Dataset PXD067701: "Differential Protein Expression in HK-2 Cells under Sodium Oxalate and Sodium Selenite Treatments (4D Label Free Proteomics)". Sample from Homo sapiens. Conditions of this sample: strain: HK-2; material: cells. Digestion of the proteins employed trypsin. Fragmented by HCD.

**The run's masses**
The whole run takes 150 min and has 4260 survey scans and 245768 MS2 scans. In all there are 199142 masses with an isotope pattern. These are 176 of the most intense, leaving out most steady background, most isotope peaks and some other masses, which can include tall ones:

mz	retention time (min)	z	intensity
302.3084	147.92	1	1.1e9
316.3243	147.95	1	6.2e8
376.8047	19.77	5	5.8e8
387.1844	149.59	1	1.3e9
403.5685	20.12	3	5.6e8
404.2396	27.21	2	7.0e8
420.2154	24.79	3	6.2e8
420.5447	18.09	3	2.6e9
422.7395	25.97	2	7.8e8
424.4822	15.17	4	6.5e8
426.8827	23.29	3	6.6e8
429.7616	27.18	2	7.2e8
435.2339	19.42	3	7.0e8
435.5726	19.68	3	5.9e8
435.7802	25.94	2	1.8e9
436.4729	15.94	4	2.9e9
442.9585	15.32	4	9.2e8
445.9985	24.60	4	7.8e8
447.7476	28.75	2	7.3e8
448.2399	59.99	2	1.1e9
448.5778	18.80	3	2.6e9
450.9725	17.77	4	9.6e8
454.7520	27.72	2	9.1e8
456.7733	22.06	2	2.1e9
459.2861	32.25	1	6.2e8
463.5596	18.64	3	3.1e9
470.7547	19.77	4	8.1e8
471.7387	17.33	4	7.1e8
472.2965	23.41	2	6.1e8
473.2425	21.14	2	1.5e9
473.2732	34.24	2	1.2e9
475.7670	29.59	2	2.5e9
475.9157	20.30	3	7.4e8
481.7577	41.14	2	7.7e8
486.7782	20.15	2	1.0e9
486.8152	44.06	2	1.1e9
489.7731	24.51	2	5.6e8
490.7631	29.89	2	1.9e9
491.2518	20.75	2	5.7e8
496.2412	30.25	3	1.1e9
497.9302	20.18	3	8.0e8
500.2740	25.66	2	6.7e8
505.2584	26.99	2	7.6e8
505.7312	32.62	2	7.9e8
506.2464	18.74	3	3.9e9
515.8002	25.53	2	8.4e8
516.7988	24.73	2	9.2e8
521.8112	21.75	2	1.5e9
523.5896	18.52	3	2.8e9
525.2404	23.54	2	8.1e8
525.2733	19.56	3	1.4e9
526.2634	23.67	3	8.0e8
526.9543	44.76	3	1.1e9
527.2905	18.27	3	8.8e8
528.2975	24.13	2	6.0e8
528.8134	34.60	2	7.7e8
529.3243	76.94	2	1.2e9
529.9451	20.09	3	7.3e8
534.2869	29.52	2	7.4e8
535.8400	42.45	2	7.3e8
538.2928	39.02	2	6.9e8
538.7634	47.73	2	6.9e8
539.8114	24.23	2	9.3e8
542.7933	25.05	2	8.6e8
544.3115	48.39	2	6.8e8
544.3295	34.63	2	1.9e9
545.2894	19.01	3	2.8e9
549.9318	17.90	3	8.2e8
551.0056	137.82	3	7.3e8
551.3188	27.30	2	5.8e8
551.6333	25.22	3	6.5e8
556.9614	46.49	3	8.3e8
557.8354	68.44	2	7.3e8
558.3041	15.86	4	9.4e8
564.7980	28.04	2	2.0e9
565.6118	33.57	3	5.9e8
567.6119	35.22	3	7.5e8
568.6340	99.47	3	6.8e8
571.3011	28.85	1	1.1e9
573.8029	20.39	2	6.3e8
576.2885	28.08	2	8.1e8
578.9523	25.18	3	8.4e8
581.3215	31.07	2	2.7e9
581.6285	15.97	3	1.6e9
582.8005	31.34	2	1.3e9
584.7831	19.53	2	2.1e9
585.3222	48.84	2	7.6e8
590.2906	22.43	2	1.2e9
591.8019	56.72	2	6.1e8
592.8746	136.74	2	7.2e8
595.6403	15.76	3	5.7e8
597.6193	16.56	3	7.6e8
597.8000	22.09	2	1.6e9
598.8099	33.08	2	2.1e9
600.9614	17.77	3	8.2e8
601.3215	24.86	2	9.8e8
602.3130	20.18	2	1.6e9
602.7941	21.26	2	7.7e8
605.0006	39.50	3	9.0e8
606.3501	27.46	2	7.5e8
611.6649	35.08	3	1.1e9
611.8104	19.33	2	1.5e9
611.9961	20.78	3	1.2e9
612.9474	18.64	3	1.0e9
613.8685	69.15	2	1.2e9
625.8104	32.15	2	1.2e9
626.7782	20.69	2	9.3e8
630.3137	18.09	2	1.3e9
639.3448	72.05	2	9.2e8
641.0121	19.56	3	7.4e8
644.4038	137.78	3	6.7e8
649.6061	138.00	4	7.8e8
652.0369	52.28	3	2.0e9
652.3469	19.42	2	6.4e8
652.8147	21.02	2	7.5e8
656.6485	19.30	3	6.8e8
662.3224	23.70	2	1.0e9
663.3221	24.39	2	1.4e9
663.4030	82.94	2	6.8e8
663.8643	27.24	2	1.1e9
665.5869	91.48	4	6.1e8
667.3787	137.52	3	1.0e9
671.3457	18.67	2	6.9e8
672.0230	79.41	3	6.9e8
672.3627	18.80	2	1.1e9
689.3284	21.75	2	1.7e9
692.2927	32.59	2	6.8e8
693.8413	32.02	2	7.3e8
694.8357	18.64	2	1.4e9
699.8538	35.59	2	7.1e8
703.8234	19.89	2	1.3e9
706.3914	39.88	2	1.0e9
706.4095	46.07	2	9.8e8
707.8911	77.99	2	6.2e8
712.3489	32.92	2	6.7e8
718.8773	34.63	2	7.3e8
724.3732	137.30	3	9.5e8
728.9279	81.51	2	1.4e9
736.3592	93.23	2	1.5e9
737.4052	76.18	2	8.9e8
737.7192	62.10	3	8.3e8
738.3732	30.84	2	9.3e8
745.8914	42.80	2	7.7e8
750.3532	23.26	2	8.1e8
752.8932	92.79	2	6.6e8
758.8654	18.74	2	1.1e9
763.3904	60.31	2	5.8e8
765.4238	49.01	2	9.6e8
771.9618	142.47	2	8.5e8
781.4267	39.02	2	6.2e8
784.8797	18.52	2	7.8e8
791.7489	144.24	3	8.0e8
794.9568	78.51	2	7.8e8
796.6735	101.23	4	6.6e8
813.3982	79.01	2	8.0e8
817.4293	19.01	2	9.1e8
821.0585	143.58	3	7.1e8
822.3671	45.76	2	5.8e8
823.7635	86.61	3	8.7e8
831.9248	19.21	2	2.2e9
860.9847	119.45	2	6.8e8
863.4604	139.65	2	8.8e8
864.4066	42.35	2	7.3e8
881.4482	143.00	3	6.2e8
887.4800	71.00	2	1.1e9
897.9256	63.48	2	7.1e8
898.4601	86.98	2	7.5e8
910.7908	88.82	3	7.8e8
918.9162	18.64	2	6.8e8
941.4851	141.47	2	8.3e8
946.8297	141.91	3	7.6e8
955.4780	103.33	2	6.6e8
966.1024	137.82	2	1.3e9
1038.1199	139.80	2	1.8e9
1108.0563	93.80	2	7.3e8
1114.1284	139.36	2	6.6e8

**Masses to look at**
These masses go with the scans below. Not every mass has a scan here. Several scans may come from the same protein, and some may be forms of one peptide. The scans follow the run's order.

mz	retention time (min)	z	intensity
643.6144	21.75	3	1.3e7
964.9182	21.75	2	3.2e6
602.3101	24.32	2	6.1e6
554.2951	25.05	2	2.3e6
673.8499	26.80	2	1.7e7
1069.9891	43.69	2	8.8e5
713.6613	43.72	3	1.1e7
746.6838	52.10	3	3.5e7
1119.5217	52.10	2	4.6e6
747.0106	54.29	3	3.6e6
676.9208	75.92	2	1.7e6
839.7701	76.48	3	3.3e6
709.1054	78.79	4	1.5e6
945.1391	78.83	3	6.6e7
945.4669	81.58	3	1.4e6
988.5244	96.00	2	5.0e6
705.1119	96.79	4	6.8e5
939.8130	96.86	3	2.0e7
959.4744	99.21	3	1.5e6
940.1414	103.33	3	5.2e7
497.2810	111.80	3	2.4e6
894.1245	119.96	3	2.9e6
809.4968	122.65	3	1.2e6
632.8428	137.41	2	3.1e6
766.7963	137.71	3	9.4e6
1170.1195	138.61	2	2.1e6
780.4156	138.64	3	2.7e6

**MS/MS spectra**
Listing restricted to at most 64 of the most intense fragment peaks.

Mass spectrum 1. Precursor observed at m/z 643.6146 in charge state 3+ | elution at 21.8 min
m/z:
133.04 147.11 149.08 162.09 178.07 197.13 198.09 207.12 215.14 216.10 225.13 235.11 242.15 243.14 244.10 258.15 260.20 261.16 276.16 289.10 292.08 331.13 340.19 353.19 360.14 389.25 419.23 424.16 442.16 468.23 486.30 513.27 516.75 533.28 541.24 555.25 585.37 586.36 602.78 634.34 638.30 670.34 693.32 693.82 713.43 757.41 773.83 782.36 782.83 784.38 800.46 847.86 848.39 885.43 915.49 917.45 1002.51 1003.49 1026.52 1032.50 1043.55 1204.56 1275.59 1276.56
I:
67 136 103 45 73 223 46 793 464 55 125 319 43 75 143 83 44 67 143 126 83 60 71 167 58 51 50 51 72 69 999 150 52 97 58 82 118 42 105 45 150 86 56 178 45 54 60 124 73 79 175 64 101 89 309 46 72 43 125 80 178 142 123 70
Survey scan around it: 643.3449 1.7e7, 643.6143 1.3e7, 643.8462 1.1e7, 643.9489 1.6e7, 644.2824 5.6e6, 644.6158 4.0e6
Marked peaks: y1 +K (147.11) | y3 +GG (261.16) | y5 +GT (419.23) | y6 +N (533.28) | y7 +H (670.34) | y8 +N (784.38) | y9 +T (885.43) | y10 +F (1032.50) | y10 2+ (516.75) | y12 +GD (1204.56) | y12 2+ (602.78) | y13 +A (1275.59) | y13 2+ (638.30) | y15 2+ +C(cam)Q (782.36) | y16 2+ +M (847.86) | b2 +SF (235.11) | y14-H2O 2+ (693.32) | y14-NH3 2+ (693.82) | y15-NH3 2+ (773.83) | a2 (207.12) | internal GTG-H2O (198.09) | internal GTG (216.10) | internal AGD (244.10) | internal C(cam)QA (360.14) | imm C(cam) (133.04)
Ranking:
1. SFMC(cam)QAGDFTNHNGTGGK: confident
From: Peptidyl-prolyl cis-trans isomerase F, mitochondrial (PPIF, P30405)

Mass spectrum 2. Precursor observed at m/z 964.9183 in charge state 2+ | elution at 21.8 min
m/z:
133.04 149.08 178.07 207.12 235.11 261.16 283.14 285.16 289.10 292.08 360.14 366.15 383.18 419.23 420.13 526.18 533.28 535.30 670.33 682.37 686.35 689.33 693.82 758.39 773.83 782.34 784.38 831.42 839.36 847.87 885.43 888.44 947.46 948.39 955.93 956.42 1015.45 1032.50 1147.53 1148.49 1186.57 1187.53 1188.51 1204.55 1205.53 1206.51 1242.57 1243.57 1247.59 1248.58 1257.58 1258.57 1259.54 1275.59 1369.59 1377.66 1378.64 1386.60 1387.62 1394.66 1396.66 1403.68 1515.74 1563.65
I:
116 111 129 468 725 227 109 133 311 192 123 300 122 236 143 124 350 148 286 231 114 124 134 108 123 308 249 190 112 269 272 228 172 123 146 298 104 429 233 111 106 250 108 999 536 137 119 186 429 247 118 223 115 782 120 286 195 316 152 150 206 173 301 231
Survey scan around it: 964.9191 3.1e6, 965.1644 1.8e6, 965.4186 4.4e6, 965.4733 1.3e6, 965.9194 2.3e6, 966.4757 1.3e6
The same neutral mass as scan 1, at another charge and at about the same time. The peaks in common include scan 1's y7, y8, y9, y10, y12, y13, y15 2+ and y16 2+.
Marked peaks: y3 +GGK (261.16) | y5 +GT (419.23) | y6 +N (533.28) | y7 +H (670.33) | y8 +N (784.38) | y9 +T (885.43) | y10 +F (1032.50) | y11 +D (1147.53) | y12 +G (1204.55) | y13 +A (1275.59) | y14 +Q (1403.68) | y15 2+ +C(cam) (782.34) | y16 2+ +M (847.87) | b2 +SF (235.11) | b3 +M (366.15) | b4 +C(cam) (526.18) | y12-NH3 (1187.53) | y13-H2O (1257.58) | y13-NH3 (1258.57) | y14-NH3 (1386.60) | y14-NH3 2+ (693.82) | y15-NH3 2+ (773.83) | y16-NH3 2+ (839.36) | a2 (207.12) | precursor-H2O 2+ (955.93) | precursor-NH3 2+ (956.42) | internal C(cam)Q (289.10) | internal MC(cam) (292.08) | internal C(cam)QA (360.14) | imm C(cam) (133.04)
Ranking:
1. SFMC(cam)QAGDFTNHNGTGGK: confident
From: Peptidyl-prolyl cis-trans isomerase F, mitochondrial (PPIF, P30405)

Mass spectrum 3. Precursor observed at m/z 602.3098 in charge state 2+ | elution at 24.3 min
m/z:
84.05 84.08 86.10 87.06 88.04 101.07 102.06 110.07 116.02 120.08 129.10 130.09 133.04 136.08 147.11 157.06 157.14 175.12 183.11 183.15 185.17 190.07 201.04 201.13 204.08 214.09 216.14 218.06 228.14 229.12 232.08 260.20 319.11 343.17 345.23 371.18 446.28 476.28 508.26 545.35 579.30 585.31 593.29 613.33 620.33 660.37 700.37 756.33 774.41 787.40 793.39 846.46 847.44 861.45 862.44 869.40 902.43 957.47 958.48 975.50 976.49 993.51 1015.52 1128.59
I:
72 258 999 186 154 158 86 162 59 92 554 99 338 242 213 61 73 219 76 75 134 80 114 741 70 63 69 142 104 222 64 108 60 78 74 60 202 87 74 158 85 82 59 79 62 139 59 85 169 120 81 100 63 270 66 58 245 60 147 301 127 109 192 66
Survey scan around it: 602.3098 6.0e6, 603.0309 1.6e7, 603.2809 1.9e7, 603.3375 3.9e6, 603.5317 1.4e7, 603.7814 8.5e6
Marked peaks: y1 +R (175.12) | y3 +GL (345.23) | y4 +T (446.28) | y5 +V (545.35) | y6 +D (660.37) | y7 +N (774.41) | y8 +S (861.45) | y9 +N (975.50) | b2 +DL (229.12) | b3 +N (343.17) | y9-H2O (957.47) | y9-NH3 (958.48) | a1 (88.04) | a2 (201.13) | internal LN (228.14) | imm L/I (86.10) | imm N (87.06)
Ranking:
1. DLNSNDVTGLR: confident
From: Pre-mRNA-splicing regulator WTAP (WTAP, Q15007)

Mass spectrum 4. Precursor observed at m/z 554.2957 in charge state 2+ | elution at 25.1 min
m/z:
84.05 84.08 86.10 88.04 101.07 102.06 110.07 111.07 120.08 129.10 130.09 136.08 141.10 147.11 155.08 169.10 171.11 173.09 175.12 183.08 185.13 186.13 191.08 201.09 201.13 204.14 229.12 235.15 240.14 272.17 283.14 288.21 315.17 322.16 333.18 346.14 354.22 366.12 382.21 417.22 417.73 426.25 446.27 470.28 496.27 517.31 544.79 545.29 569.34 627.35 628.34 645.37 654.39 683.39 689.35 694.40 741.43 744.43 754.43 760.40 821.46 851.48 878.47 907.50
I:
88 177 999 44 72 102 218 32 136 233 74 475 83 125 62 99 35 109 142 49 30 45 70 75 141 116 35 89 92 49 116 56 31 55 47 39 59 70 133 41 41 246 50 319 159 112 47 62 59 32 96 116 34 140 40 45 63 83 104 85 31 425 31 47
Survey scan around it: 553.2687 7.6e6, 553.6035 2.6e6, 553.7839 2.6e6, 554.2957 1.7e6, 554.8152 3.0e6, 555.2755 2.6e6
Marked peaks: y1 +K (147.11) | y2 +G (204.14) | y3 +E (333.18) | y4 +L (446.27) | y5 +A (517.31) | y6 +Q (645.37) | y7 +V (744.43) | y8 +Y (907.50) | b2 +EA (201.09) | y1-H2O (129.10) | y1-NH3 (130.09) | y2-H2O (186.13) | y3-H2O (315.17) | y6-H2O (627.35) | y6-NH3 (628.34) | b2-H2O (183.08) | b3-H2O (346.14) | a1 (102.06) | a2 (173.09) | precursor-H2O 2+ (545.29) | imm E-H2O (84.05) | imm K-NH3 (84.08) | imm L/I (86.10) | imm Q (101.07) | imm Y (136.08)
Ranking:
1. EAYVQALEGK: confident
From: Pre-mRNA-splicing regulator WTAP (WTAP, Q15007)

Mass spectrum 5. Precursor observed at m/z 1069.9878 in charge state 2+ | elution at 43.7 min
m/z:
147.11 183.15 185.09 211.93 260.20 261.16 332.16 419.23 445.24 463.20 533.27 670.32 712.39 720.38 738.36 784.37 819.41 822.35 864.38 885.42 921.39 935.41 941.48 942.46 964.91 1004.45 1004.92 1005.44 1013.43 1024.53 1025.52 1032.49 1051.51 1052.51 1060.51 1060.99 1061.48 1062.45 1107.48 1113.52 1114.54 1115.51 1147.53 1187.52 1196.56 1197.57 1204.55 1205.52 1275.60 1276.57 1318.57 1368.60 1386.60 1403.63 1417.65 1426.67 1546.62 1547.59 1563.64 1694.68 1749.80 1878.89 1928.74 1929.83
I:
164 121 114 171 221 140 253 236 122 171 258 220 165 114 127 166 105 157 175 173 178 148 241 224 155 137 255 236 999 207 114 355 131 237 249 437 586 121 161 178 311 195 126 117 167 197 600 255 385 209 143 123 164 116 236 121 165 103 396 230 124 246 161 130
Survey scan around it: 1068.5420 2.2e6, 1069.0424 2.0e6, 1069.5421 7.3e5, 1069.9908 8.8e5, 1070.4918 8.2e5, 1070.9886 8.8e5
Relative to scan 2, the neutral mass is about 210.14 Da heavier. The peaks in common include that scan's y6, y7, y8, y9, y10, y11, y12 and y13. Shifted by that mass: scan 2's b2 to 445.24 (b4 here).
Marked peaks: y1 +K (147.11) | y3 +GG (261.16) | y5 +GT (419.23) | y6 +N (533.27) | y7 +H (670.32) | y8 +N (784.37) | y9 +T (885.42) | y10 +F (1032.49) | y11 +D (1147.53) | y12 +G (1204.55) | y13 +A (1275.60) | y14 +Q (1403.63) | y15 +C(cam) (1563.64) | y16 +M (1694.68) | y17 2+ +F (921.39) | y18 2+ +S (964.91) | y19 2+ +P (1013.43) | b4 (445.24) | b7 +MC(cam)Q (864.38) | b8 +A (935.41) | b10 +GD (1107.48) | y12-NH3 (1187.52) | y14-NH3 (1386.60) | y15-NH3 (1546.62) | y19-H2O 2+ (1004.45) | y19-NH3 2+ (1004.92) | a2 (183.15) | precursor-H2O 2+ (1060.99) | precursor-NH3 2+ (1061.48) | internal PS (185.09) | internal PSF (332.16) | internal PSFM (463.20)
Ranking:
1. IPSFMC(cam)QAGDFTNHNGTGGK: confident
From: Peptidyl-prolyl cis-trans isomerase F, mitochondrial (PPIF, P30405)

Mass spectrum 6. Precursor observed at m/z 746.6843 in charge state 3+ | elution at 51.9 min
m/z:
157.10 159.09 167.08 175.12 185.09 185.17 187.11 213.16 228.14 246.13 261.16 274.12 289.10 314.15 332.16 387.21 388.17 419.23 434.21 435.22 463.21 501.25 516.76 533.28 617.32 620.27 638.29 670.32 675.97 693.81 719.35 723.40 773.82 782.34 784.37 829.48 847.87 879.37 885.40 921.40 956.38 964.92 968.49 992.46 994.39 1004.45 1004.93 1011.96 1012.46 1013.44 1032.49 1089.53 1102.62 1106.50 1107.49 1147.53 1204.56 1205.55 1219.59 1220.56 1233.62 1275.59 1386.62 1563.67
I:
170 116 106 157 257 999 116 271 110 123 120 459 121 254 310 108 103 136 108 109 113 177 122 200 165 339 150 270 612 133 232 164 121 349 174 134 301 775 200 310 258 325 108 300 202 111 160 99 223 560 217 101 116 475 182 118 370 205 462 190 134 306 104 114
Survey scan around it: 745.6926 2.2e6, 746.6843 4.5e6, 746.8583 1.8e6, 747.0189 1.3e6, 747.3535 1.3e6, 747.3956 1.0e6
Compared with scan 5, this peptide measures about 99.07 Da heavier. Shared peaks include that scan's y10, y11, y12, y13, y15, y17 2+, y18 2+ and y19 2+.
Marked peaks: y3 +GGK (261.16) | y5 +GT (419.23) | y6 +N (533.28) | y7 +H (670.32) | y8 +N (784.37) | y10 +FT (1032.49) | y10 2+ (516.76) | y11 +D (1147.53) | y12 +G (1204.56) | y13 +A (1275.59) | y13 2+ (638.29) | y15 +C(cam)Q (1563.67) | y15 2+ (782.34) | y16 2+ +M (847.87) | y17 2+ +F (921.40) | y18 2+ +S (964.92) | y19 2+ +P (1013.44) | y19 3+ (675.97) | b2 +VI (213.16) | y2-NH3 (187.11) | y9-H2O 2+ (434.21) | y14-NH3 (1386.62) | y14-NH3 2+ (693.81) | y15-NH3 2+ (773.82) | y19-H2O 2+ (1004.45) | y19-NH3 2+ (1004.93) | a2 (185.17) | internal PS-CO (157.10) | internal PS-H2O (167.08) | internal PS (185.09) | internal C(cam)Q (289.10) | internal PSF-H2O (314.15) | internal PSF (332.16) | internal PSFM (463.21)
Ranking:
1. VIPSFMC(cam)QAGDFTNHNGTGGK: confident
From: Peptidyl-prolyl cis-trans isomerase F, mitochondrial (PPIF, P30405)
Apparently also in the isolation window: LC(cam)LNIC(cam)VGESGDR, 2+, precursor 746.86. Ions: y1 (175.12) | b2 (274.12) | b3 (387.21) | b4 (501.25) | y6 (620.27) | y8 (879.37) | y9 (992.46) | y10 (1106.50) | y11 (1219.59)

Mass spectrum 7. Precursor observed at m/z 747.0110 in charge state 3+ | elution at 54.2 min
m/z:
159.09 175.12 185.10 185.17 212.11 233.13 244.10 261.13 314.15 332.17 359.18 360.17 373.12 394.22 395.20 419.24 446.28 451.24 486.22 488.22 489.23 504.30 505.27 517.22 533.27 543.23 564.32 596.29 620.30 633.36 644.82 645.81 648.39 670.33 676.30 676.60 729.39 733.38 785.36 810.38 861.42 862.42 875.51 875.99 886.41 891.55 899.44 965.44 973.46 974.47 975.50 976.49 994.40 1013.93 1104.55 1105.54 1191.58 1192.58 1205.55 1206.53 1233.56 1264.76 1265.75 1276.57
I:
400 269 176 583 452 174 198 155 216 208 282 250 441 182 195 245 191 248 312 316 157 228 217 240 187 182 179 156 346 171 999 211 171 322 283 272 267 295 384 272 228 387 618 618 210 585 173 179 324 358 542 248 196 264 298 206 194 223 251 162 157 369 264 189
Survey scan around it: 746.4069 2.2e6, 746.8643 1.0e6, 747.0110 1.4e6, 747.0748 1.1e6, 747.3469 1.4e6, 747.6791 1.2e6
Compared with scan 6, the neutral mass is about 0.98 Da heavier. Recurring here: that scan's y6 and y7. Shifted by that mass, divided by the ion's charge: scan 6's y8 to 785.36, y13 to 1276.57, y19 2+ to 1013.93.
Marked peaks: y6 (533.27) | y7 +H (670.33) | y8 +N(deam) (785.36) | y9 +T (886.41) | y13 (1276.57) | y19 2+ (1013.93) | b11 (1206.53) | a2 (185.17)
Ranking:
1. VIPSFMC(cam)QAGDFTN(deam)HNGTGGK: probable
From: Peptidyl-prolyl cis-trans isomerase F, mitochondrial (PPIF, P30405)

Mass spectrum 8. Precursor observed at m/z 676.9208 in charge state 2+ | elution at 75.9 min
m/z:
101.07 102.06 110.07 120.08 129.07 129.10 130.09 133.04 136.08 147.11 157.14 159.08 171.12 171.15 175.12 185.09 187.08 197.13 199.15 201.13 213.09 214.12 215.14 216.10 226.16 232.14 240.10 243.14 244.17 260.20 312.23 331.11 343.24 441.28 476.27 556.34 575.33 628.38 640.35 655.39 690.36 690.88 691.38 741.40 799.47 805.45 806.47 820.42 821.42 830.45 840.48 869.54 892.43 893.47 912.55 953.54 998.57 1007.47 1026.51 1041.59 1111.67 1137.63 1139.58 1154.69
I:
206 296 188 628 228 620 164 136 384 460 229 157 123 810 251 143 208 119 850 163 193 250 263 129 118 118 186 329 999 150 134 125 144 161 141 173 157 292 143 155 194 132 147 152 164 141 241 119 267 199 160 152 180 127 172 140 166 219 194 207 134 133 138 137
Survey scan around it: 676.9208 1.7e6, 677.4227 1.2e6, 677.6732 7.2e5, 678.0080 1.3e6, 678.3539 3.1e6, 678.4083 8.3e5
Marked peaks: y1 +K (147.11) | y2 +P (244.17) | y3 +V (343.24) | y6 +ADV (628.38) | y7 +K(carb) (799.47) | y8 +L (912.55) | y9 +E (1041.59) | y10 +L (1154.69) | b2 +VV (199.15) | b3 +L (312.23) | b4 +E (441.28) | y1-H2O (129.10) | y1-NH3 (130.09) | a2 (171.15) | imm E (102.06)
Ranking:
1. VVLELK(carb)ADVVPK: probable
From: Peptidyl-prolyl cis-trans isomerase F, mitochondrial (PPIF, P30405)

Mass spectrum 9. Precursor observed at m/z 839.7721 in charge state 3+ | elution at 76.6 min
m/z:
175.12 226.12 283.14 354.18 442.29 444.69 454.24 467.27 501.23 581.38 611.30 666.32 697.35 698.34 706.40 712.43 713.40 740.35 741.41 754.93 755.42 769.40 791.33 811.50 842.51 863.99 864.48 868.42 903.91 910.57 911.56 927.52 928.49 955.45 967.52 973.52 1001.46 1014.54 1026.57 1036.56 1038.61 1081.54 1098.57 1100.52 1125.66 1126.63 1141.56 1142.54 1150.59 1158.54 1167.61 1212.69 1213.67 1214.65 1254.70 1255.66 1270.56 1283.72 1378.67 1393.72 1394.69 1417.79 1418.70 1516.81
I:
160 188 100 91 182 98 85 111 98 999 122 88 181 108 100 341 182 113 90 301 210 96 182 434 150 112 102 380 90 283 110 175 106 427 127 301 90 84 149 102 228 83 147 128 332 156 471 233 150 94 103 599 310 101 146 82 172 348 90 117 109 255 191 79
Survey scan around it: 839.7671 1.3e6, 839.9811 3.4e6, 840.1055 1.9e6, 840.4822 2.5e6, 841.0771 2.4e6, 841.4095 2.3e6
Marked peaks: y1 +R (175.12) | y4 +PLG (442.29) | y9 (927.52) | y10 +V (1026.57) | y12 +LD (1254.70) | y14 +VY (1516.81) | y16 2+ +PL (863.99) | y20 2+ (1036.56) | b9 (791.33) | b11 +PL (1001.46) | b12 +V (1100.52)
Ranking:
1. PSSSSSSGNPLVYLDVDANGKPLGR: probable
From: Peptidyl-prolyl cis-trans isomerase F, mitochondrial (PPIF, P30405)

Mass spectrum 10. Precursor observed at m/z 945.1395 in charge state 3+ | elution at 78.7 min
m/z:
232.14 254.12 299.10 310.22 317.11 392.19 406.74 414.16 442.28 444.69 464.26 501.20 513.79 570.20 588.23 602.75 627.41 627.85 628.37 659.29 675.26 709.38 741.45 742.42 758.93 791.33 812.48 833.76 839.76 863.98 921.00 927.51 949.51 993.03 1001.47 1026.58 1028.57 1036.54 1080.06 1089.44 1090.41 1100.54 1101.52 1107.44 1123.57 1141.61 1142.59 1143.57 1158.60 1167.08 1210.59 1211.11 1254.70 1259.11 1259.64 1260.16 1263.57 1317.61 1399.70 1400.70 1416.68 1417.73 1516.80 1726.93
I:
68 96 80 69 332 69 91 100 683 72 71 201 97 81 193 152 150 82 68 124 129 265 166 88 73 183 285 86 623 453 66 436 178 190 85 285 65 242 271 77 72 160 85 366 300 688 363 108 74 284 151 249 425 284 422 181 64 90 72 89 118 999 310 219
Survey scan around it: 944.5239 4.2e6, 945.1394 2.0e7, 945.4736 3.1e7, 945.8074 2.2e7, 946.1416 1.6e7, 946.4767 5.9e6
Relative to scan 9, this peptide measures about 316.10 Da heavier. Recurring here: that scan's y4, y9, y10, y12, y14, y16 2+ and y20 2+. Moved by the same mass: that scan's b9 to 1107.44 (b13 here).
Marked peaks: y2 +GR (232.14) | y4 +PL (442.28) | y6 +GK (627.41) | y7 +N (741.45) | y8 +A (812.48) | y8 2+ (406.74) | y9 +D (927.51) | y9 2+ (464.26) | y10 +V (1026.58) | y10 2+ (513.79) | y11 +D (1141.61) | y12 +L (1254.70) | y12 2+ (627.85) | y13 +Y (1417.73) | y13 2+ (709.38) | y14 +V (1516.80) | y14 2+ (758.93) | y16 +PL (1726.93) | y16 2+ (863.98) | y17 2+ +N (921.00) | y18 2+ +G (949.51) | y19 2+ +S (993.03) | y20 2+ +S (1036.54) | y21 2+ +S (1080.06) | y22 2+ +S (1123.57) | y23 2+ +S (1167.08) | y24 2+ +S (1210.59) | b4 (317.11) | b5 +P (414.16) | b6 +S (501.20) | b7 +S (588.23) | b8 +S (675.26) | b13 (1107.44) | y13-NH3 (1400.70) | y23-NH3 2+ (1158.60) | b4-H2O (299.10) | b13-NH3 (1090.41)
Ranking:
1. GSGDPSSSSSSGNPLVYLDVDANGKPLGR: confident
From: Peptidyl-prolyl cis-trans isomerase F, mitochondrial (PPIF, P30405)

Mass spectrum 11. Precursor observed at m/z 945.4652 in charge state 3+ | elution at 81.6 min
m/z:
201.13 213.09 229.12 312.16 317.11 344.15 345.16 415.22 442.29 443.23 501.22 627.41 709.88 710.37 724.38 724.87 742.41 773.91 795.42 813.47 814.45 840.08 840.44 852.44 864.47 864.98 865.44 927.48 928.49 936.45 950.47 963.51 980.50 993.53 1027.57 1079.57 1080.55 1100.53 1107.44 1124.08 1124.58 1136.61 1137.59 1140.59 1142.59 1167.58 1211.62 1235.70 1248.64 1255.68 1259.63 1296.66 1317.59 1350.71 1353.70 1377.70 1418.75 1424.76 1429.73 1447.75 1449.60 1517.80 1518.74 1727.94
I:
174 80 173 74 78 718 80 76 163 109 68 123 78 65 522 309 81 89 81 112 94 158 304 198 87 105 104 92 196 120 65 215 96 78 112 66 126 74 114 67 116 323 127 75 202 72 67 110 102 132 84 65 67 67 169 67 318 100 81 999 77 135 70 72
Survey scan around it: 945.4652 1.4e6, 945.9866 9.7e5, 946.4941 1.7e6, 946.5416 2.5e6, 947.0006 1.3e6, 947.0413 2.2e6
Relative to scan 10, the neutral mass is about 0.98 Da heavier. The peaks in common include that scan's b4, b13, y4 and y6. Shifted by that mass: scan 10's y7 to 742.41, y8 to 813.47, y9 to 928.49, y10 to 1027.57, y11 to 1142.59.
Marked peaks: y4 (442.29) | y6 +GK (627.41) | y7 +N(deam) (742.41) | y8 +A (813.47) | y9 +D (928.49) | y10 +V (1027.57) | y11 +D (1142.59) | y12 +L (1255.68) | y13 +Y (1418.75) | y13 2+ (709.88) | y14 +V (1517.80) | y16 +PL (1727.94) | y16 2+ (864.47) | y19 2+ +SGN (993.53) | y21 2+ +SS (1080.55) | y22 2+ +S (1124.08) | y23 2+ +S (1167.58) | y25 2+ +PS (1259.63) | b4 (317.11) | b13 (1107.44) | y11-H2O (1124.58)
Ranking:
1. GSGDPSSSSSSGNPLVYLDVDAN(deam)GKPLGR: probable
From: Peptidyl-prolyl cis-trans isomerase F, mitochondrial (PPIF, P30405)

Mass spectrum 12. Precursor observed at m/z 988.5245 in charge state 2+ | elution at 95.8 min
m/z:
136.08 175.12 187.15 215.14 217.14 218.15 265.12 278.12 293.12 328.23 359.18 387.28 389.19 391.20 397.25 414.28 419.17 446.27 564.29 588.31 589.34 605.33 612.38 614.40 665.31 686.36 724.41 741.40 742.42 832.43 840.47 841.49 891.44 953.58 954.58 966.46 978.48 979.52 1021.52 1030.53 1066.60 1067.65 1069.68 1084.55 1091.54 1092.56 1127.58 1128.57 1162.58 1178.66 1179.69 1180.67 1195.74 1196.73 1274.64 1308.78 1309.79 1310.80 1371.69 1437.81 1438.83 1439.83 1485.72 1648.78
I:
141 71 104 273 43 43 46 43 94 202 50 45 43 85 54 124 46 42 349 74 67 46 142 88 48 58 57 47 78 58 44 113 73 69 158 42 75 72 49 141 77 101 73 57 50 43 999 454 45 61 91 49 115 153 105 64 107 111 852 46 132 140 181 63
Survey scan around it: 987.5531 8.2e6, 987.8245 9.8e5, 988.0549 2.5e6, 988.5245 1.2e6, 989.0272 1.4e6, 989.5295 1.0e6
Marked peaks: y1 +R (175.12) | y3 +VI (387.28) | y5 +SD (589.34) | y7 +NE (832.43) | y9 +PT (1030.53) | y10 +P (1127.58) | y10 2+ (564.29) | y11 +F (1274.64) | y12 +P (1371.69) | y12 2+ (686.36) | y13 +N (1485.72) | y14 +Y (1648.78) | b2 +TL (215.14) | b3 +L (328.23) | b5 +YN (605.33) | b5-NH3 (588.31) | a2 (187.15) | precursor-H2O 2+ (979.52) | internal YN (278.12) | internal NPF (359.18) | internal LYN (391.20) | imm Y (136.08)
Ranking:
1. TLLYNPFPPTNESDVIR: confident
From: U3 small nucleolar RNA-associated protein 4 homolog (UTP4, Q969X6)

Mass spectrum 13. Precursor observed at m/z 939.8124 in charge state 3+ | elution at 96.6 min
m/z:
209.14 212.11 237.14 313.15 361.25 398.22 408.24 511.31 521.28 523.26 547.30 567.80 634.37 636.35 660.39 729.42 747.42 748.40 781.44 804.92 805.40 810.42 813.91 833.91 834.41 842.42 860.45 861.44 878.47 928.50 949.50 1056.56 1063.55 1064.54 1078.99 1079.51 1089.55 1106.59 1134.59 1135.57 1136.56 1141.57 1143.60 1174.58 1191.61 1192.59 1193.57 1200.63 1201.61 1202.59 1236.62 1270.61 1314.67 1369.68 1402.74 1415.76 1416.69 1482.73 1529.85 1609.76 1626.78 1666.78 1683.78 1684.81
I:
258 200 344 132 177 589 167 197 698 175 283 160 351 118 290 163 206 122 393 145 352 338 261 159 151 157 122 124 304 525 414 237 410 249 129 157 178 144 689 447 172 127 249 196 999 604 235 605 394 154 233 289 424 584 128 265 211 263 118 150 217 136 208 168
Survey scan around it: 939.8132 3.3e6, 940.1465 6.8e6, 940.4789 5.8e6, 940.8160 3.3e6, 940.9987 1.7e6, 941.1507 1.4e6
Marked peaks: y3 +TIK (361.25) | y4 +C(cam) (521.28) | y5 +I (634.37) | y6 +F (781.44) | y7 +F (928.50) | y8 +Q (1056.56) | y9 +S (1143.60) | y10 +G (1200.63) | y11 +N (1314.67) | y14 2+ +PNT (813.91) | y15 2+ +G (842.42) | y20 2+ (1079.51) | b2 +HV (237.14) | b6 (547.30) | b7 +L (660.39) | b8 +S (747.42) | b9 +M (878.47) | b10 +A (949.50) | b11 +N (1063.55) | b12 +A (1134.59) | b12 2+ (567.80) | b13 +G (1191.61) | y14-NH3 (1609.76) | y14-H2O 2+ (804.92) | y14-NH3 2+ (805.40) | y15-NH3 (1666.78) | y15-NH3 2+ (833.91) | b8-H2O (729.42) | b9-H2O (860.45) | b13-NH3 (1174.58) | b25-H2O 2+ (1270.61) | a2 (209.14) | a12 (1106.59) | internal PN (212.11) | internal PNT (313.15) | internal FFI (408.24)
Ranking:
1. HVGPGVLSMANAGPNTNGSQFFIC(cam)TIK: confident
From: Peptidyl-prolyl cis-trans isomerase F, mitochondrial (PPIF, P30405)
Apparently also in the isolation window: IFHIVENDLYIDFGGK, 2+, precursor 940.50. Ions: b3 (398.22) | b4 (511.31) | y5 (523.26) | y10 (1141.57) | y12 (1369.68)

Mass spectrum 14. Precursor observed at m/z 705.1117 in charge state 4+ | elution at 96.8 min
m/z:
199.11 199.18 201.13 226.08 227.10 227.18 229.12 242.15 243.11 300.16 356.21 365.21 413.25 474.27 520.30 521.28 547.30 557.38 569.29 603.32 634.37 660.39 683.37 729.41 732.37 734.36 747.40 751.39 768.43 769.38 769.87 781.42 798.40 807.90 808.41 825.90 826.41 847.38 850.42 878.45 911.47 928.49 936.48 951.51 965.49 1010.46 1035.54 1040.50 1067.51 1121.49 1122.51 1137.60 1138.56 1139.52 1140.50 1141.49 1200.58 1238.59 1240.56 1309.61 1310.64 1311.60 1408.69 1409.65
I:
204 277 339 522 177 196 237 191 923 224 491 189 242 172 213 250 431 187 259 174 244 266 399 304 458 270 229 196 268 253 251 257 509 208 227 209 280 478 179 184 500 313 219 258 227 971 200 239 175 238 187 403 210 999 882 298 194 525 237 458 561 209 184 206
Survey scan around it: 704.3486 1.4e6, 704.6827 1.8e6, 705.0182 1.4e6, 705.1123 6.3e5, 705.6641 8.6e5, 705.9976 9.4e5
Same neutral mass as scan 13, at another charge and at about the same time. The peaks in common include scan 13's b6, b7, b8, b9, y4, y5, y6 and y7.
Marked peaks: y4 (521.28) | y5 +I (634.37) | y6 +F (781.42) | y7 +F (928.49) | b6 (547.30) | b7 +L (660.39) | b8 +S (747.40) | b9 +M (878.45) | y7-NH3 (911.47) | b8-H2O (729.41) | b8-H2O 2+ (365.21) | b21-NH3 2+ (1010.46)
Ranking:
1. HVGPGVLSMANAGPNTNGSQFFIC(cam)TIK: probable
From: Peptidyl-prolyl cis-trans isomerase F, mitochondrial (PPIF, P30405)

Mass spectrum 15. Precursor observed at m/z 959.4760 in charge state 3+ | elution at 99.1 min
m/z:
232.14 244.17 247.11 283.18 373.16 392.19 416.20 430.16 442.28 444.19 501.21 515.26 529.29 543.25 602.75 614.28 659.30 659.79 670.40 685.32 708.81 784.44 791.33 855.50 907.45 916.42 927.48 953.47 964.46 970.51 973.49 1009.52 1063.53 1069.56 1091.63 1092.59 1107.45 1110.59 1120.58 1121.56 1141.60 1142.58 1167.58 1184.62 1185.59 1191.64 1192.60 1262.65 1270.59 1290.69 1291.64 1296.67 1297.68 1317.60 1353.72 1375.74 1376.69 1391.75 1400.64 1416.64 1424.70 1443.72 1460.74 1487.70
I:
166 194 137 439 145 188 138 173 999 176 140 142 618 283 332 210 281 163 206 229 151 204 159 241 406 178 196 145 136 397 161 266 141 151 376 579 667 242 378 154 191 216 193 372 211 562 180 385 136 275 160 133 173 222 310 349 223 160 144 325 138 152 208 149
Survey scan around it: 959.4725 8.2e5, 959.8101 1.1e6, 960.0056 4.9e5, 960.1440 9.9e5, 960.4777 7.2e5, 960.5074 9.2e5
Marked peaks: y2 +GR (232.14) | y4 +PL (442.28) | y6 +GK(carb) (670.40) | y7 +N (784.44) | y9 +DA (970.51) | y10 +V (1069.56) | y11 +D (1184.62) | y12 +L (1297.68) | y13 +Y (1460.74) | b16 (1416.64) | y11-NH3 (1167.58) | y13-NH3 (1443.72) | precursor-H2O 3+ (953.47)
Ranking:
1. GSGDPSSSSSSGNPLVYLDVDANGK(carb)PLGR: possible
From: Peptidyl-prolyl cis-trans isomerase F, mitochondrial (PPIF, P30405), if the peptide is right

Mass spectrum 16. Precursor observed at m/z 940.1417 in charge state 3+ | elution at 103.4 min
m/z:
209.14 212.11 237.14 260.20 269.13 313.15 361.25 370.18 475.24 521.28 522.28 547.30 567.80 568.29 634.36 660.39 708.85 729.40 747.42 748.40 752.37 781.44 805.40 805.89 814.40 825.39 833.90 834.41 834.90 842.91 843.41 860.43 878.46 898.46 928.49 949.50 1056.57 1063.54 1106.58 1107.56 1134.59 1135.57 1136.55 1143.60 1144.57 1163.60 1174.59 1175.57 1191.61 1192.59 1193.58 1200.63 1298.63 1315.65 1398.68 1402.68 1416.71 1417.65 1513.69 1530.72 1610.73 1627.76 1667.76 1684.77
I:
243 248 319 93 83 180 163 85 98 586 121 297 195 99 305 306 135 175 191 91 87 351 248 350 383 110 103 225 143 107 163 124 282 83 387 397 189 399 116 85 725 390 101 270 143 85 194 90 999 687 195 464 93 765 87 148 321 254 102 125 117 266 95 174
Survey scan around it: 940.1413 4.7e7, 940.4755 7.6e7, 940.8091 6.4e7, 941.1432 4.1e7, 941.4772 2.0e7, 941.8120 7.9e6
Against scan 14, this peptide measures about 0.99 Da heavier. Shared peaks include scan 14's b6, b7, b8, b9, y4, y5, y6 and y7.
Marked peaks: y2 +IK (260.20) | y3 +T (361.25) | y4 +C(cam) (521.28) | y5 +I (634.36) | y6 +F (781.44) | y7 +F (928.49) | y8 +Q (1056.57) | y9 +S (1143.60) | y10 +G (1200.63) | y11 +N(deam) (1315.65) | y12 +T (1416.71) | y12 2+ (708.85) | y13 +N (1530.72) | y14 +P (1627.76) | y14 2+ (814.40) | y15 +G (1684.77) | y15 2+ (842.91) | y21 2+ (1136.55) | b2 +HV (237.14) | b6 (547.30) | b7 +L (660.39) | b8 +S (747.42) | b9 +M (878.46) | b10 +A (949.50) | b10 2+ (475.24) | b11 +N (1063.54) | b12 +A (1134.59) | b12 2+ (567.80) | b13 +G (1191.61) | b15 +PN (1402.68) | b16 2+ +T (752.37) | y11-NH3 (1298.63) | y12-H2O (1398.68) | y13-NH3 (1513.69) | y14-NH3 (1610.73) | y14-H2O 2+ (805.40) | y14-NH3 2+ (805.89) | y15-NH3 (1667.76) | y15-H2O 2+ (833.90) | y15-NH3 2+ (834.41) | b8-H2O (729.40) | b9-H2O (860.43) | b13-NH3 (1174.59) | a2 (209.14) | a12 (1106.58) | internal PN (212.11) | internal GPN (269.13) | internal PNT (313.15) | y15 2+ M+1 (843.41)
Ranking:
1. HVGPGVLSMANAGPNTN(deam)GSQFFIC(cam)TIK: confident
From: Peptidyl-prolyl cis-trans isomerase F, mitochondrial (PPIF, P30405)

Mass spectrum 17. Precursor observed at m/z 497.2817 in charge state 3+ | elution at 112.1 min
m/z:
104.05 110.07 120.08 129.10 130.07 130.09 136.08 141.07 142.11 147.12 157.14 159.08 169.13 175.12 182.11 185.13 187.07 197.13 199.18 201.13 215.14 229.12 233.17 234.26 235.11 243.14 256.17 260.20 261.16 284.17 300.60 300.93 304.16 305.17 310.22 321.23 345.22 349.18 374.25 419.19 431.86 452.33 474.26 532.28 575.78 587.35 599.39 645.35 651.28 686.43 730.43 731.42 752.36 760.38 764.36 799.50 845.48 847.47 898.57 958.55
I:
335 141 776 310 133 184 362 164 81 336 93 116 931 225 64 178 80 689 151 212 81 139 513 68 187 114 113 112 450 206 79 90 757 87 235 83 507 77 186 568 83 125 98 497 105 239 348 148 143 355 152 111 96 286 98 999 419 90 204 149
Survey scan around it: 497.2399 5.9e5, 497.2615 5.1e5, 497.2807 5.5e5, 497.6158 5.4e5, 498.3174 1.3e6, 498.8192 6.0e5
Marked peaks: y1 +R (175.12) | y2 +E (304.16) | y3 +D (419.19) | y4 +L (532.28) | y5 +L (645.35) | y6 +D (760.38) | b4 (452.33) | b5 +F (599.39) | b6 +M (730.43) | b8 +DL (958.55) | b3-H2O (321.23) | imm M (104.05) | imm F (120.08)
Ranking:
1. KPLLFMDLLDER: confident
From: U3 small nucleolar RNA-associated protein 4 homolog (UTP4, Q969X6)

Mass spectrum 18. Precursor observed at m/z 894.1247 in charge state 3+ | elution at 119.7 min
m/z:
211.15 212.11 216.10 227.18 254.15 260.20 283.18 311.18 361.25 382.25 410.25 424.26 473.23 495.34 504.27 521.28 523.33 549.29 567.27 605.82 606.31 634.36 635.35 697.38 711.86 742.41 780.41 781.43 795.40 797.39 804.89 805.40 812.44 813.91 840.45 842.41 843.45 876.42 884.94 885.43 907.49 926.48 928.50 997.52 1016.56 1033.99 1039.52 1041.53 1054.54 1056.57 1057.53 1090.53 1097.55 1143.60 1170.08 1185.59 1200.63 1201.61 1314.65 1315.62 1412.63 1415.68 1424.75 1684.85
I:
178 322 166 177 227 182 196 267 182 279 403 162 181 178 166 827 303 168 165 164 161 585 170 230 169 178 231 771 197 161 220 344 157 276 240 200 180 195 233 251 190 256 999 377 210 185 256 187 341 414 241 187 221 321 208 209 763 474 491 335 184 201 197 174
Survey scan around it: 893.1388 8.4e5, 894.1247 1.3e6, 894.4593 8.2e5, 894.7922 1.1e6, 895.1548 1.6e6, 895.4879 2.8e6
Relative to scan 13, this peptide measures about 137.06 Da lighter. The peaks in common include scan 13's y6, y7, y8, y9, y10, y11, y14 2+ and y15 2+. Moved by the same mass: that scan's b6 to 410.25 (b5 here), b7 to 523.33 (b6 here), b10 to 812.44 (b9 here), b11 to 926.48 (b10 here), b12 to 997.52 (b11 here).
Marked peaks: y2 +IK (260.20) | y3 +T (361.25) | y4 +C(cam) (521.28) | y5 +I (634.36) | y6 +F (781.43) | y7 +F (928.50) | y8 +Q (1056.57) | y9 +S (1143.60) | y10 +G (1200.63) | y11 +N (1314.65) | y12 +T (1415.68) | y14 2+ +PN (813.91) | y15 2+ +G (842.41) | y22 2+ (1185.59) | b3 +VGP (254.15) | b4 +G (311.18) | b5 +V (410.25) | b6 +L (523.33) | b9 +SMA (812.44) | b10 +N (926.48) | b11 +A (997.52) | b12 +G (1054.54) | y8-NH3 (1039.52) | y14-H2O 2+ (804.89) | y14-NH3 2+ (805.40) | a5 (382.25) | internal PN (212.11) | internal NT (216.10)
Ranking:
1. VGPGVLSMANAGPNTNGSQFFIC(cam)TIK: confident
From: Peptidyl-prolyl cis-trans isomerase F, mitochondrial (PPIF, P30405)

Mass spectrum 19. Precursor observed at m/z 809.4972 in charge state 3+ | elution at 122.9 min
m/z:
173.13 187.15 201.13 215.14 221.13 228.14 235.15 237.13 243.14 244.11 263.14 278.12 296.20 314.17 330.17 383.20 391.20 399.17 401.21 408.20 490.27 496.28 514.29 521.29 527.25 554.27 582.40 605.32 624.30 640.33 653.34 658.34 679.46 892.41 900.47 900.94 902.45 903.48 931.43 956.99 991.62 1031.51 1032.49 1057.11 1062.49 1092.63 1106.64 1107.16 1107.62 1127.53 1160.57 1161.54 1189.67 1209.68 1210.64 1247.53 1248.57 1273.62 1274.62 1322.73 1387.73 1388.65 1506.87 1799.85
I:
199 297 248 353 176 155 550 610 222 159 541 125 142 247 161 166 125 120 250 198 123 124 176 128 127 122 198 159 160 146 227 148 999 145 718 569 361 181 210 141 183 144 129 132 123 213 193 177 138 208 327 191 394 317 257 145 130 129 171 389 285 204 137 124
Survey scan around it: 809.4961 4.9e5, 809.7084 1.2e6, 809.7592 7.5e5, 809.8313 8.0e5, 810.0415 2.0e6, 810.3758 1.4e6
Marked peaks: y5 (582.40) | y9 (991.62) | y19 2+ (1057.11) | y20 2+ +V (1106.64) | b2 +TL (215.14) | b11 2+ (605.32) | b12 +I (1322.73) | b14 +IA (1506.87) | b3-H2O (296.20) | a2 (187.15)
Ranking:
1. TLVAVERPLDDIIAQLPPPIKK: probable
From: U3 small nucleolar RNA-associated protein 4 homolog (UTP4, Q969X6)

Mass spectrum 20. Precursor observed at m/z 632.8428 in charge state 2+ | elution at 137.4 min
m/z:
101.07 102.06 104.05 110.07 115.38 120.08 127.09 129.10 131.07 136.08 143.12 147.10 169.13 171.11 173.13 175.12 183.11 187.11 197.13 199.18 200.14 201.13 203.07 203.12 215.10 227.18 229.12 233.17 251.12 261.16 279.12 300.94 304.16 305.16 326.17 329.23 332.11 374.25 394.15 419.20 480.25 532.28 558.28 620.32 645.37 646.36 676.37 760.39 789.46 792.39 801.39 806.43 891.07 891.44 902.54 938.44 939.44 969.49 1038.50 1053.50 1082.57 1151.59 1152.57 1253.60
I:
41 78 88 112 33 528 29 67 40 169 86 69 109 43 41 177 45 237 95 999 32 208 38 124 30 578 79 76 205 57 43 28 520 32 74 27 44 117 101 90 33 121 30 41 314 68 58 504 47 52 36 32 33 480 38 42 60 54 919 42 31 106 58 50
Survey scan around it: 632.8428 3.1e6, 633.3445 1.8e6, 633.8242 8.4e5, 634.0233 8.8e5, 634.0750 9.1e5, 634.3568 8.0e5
Against scan 17, the neutral mass is about 225.15 Da lighter. Shared peaks include that scan's y1, y2, y3, y4, y5 and y6. Moved by the same mass: scan 17's b4 to 227.18 (b2 here), b5 to 374.25 (b3 here).
Marked peaks: y1 +R (175.12) | y2 +E (304.16) | y3 +D (419.20) | y4 +L (532.28) | y5 +L (645.37) | y6 +D (760.39) | y7 +M (891.44) | y8 +F (1038.50) | y9 +L (1151.59) | b2 +LL (227.18) | b3 +F (374.25) | b5 +MD (620.32) | a2 (199.18) | internal DL-CO (201.13) | internal DL (229.12) | internal LF-CO (233.17) | internal FM-CO (251.12) | internal LF (261.16) | internal FM (279.12) | internal FMD (394.15) | imm E (102.06) | imm M (104.05) | imm F (120.08)
Ranking:
1. LLFMDLLDER: confident
From: U3 small nucleolar RNA-associated protein 4 homolog (UTP4, Q969X6)

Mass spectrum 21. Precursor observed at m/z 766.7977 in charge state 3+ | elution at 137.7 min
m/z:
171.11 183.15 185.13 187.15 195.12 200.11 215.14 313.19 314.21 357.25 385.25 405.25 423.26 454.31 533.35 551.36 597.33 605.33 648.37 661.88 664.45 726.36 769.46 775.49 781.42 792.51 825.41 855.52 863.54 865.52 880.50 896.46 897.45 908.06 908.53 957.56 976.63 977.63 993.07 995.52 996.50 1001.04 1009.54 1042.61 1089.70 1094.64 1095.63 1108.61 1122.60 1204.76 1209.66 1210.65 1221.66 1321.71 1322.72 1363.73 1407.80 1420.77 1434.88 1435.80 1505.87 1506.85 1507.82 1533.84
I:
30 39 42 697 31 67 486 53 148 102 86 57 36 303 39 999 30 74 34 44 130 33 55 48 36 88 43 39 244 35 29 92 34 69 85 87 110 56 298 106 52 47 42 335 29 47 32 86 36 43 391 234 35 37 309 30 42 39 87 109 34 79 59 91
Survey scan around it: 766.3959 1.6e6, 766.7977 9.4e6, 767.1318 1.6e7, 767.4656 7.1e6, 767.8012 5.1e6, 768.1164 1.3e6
Compared with scan 19, this peptide measures about 128.10 Da lighter. The peaks in common include that scan's b2, b11 2+, b12 and b14. Moved by the same mass, divided by the ion's charge: scan 19's y5 to 454.31 (y4 here), y19 2+ to 993.07 (y18 2+ here), y20 2+ to 1042.61 (y19 2+ here).
Marked peaks: y3 +PIK (357.25) | y4 +P (454.31) | y5 +P (551.36) | y6 +L (664.45) | y7 +Q (792.51) | y8 +A (863.54) | y9 +I (976.63) | y10 +I (1089.70) | y11 +D (1204.76) | y17 2+ (957.56) | y18 2+ +A (993.07) | y19 2+ +V (1042.61) | b2 +TL (215.14) | b3 +V (314.21) | b4 +A (385.25) | b7 +VER (769.46) | b10 +PLD (1094.64) | b11 +D (1209.66) | b11 2+ (605.33) | b12 +I (1322.72) | b12 2+ (661.88) | b14 +IA (1506.85) | y7-NH3 (775.49) | b16-H2O 2+ (865.52) | a2 (187.15) | internal VA (171.11) | internal IA (185.13) | internal PP (195.12) | internal AQ (200.11) | internal IAQ (313.19) | internal LPPP (405.25)
Ranking:
1. TLVAVERPLDDIIAQLPPPIK: confident
From: U3 small nucleolar RNA-associated protein 4 homolog (UTP4, Q969X6)

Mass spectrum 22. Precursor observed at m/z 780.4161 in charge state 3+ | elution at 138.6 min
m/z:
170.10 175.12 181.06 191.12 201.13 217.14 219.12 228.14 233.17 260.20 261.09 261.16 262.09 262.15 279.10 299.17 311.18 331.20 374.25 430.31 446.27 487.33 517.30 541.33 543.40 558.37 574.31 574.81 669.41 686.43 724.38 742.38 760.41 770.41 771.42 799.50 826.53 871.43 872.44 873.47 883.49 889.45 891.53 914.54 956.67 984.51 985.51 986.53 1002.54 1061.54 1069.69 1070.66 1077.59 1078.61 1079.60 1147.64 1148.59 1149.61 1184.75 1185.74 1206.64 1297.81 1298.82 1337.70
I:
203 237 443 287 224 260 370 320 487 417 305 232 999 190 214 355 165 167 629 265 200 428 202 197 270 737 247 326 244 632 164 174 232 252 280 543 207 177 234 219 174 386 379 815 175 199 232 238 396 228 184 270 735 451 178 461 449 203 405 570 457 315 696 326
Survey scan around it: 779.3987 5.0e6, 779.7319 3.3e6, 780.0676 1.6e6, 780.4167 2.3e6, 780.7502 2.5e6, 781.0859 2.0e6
Marked peaks: y2 +IK (260.20) | y3 +N (374.25) | y4 +L (487.33) | y5 +A (558.37) | y6 +Q (686.43) | y7 +L (799.50) | y8 +D (914.54) | y9 +Y (1077.59) | y10 +E (1206.64) | y11 +M (1337.70) | b2 +LF (261.16) | b8 (760.41) | b9 +E (889.45) | b10 +I (1002.54) | y5-NH3 (541.33) | y6-NH3 (669.41) | b8-H2O (742.38) | b9-H2O (871.43) | b9-NH3 (872.44) | b10-H2O (984.51) | b10-NH3 (985.51) | a2 (233.17) | internal ALN (299.17)
Ranking:
1. LFSAGLNGEIMEYDLQALNIK: confident
From: U3 small nucleolar RNA-associated protein 4 homolog (UTP4, Q969X6)

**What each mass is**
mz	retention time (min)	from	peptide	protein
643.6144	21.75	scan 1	SFMC(cam)QAGDFTNHNGTGGK	PPIF
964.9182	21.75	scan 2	SFMC(cam)QAGDFTNHNGTGGK	PPIF
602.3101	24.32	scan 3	DLNSNDVTGLR	WTAP
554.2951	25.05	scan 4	EAYVQALEGK	WTAP
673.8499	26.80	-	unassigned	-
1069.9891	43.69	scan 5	IPSFMC(cam)QAGDFTNHNGTGGK	PPIF
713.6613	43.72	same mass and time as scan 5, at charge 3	IPSFMC(cam)QAGDFTNHNGTGGK	PPIF
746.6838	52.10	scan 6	VIPSFMC(cam)QAGDFTNHNGTGGK	PPIF
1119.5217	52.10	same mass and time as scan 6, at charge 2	VIPSFMC(cam)QAGDFTNHNGTGGK	PPIF
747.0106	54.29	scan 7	VIPSFMC(cam)QAGDFTN(deam)HNGTGGK	PPIF
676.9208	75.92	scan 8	VVLELK(carb)ADVVPK	PPIF
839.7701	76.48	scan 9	PSSSSSSGNPLVYLDVDANGKPLGR	PPIF
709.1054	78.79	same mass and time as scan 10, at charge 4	GSGDPSSSSSSGNPLVYLDVDANGKPLGR	PPIF
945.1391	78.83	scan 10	GSGDPSSSSSSGNPLVYLDVDANGKPLGR	PPIF
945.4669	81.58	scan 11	GSGDPSSSSSSGNPLVYLDVDAN(deam)GKPLGR	PPIF
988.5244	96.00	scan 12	TLLYNPFPPTNESDVIR	UTP4
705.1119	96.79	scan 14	HVGPGVLSMANAGPNTNGSQFFIC(cam)TIK	PPIF
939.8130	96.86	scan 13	HVGPGVLSMANAGPNTNGSQFFIC(cam)TIK	PPIF
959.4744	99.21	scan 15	GSGDPSSSSSSGNPLVYLDVDANGK(carb)PLGR (only a guess)	PPIF, if the peptide is right
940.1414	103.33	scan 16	HVGPGVLSMANAGPNTN(deam)GSQFFIC(cam)TIK	PPIF
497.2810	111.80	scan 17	KPLLFMDLLDER	UTP4
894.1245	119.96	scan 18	VGPGVLSMANAGPNTNGSQFFIC(cam)TIK	PPIF
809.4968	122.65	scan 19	TLVAVERPLDDIIAQLPPPIKK	UTP4
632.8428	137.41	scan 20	LLFMDLLDER	UTP4
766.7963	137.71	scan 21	TLVAVERPLDDIIAQLPPPIK	UTP4
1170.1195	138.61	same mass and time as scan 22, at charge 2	LFSAGLNGEIMEYDLQALNIK	UTP4
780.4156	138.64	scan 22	LFSAGLNGEIMEYDLQALNIK	UTP4

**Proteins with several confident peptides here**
- Scans 1, 2, 5, 6, 7, 8, 9, 10, 11, 13, 14, 16 and 18: 8 peptides of Peptidyl-prolyl cis-trans isomerase F, mitochondrial (PPIF, P30405). These scans cover residues 33-73, 98-118 and 134-160 of its 207 residues. Scan 15 may belong here too.
- Scans 3 and 4: 2 peptides of Pre-mRNA-splicing regulator WTAP (WTAP, Q15007). These scans cover residues 34-43 and 46-56 of its 396 residues.
- Scans 12, 17, 19, 20, 21 and 22: 6 peptides of U3 small nucleolar RNA-associated protein 4 homolog (UTP4, Q969X6). These scans cover residues 74-94, 618-634 and 648-681 of its 686 residues.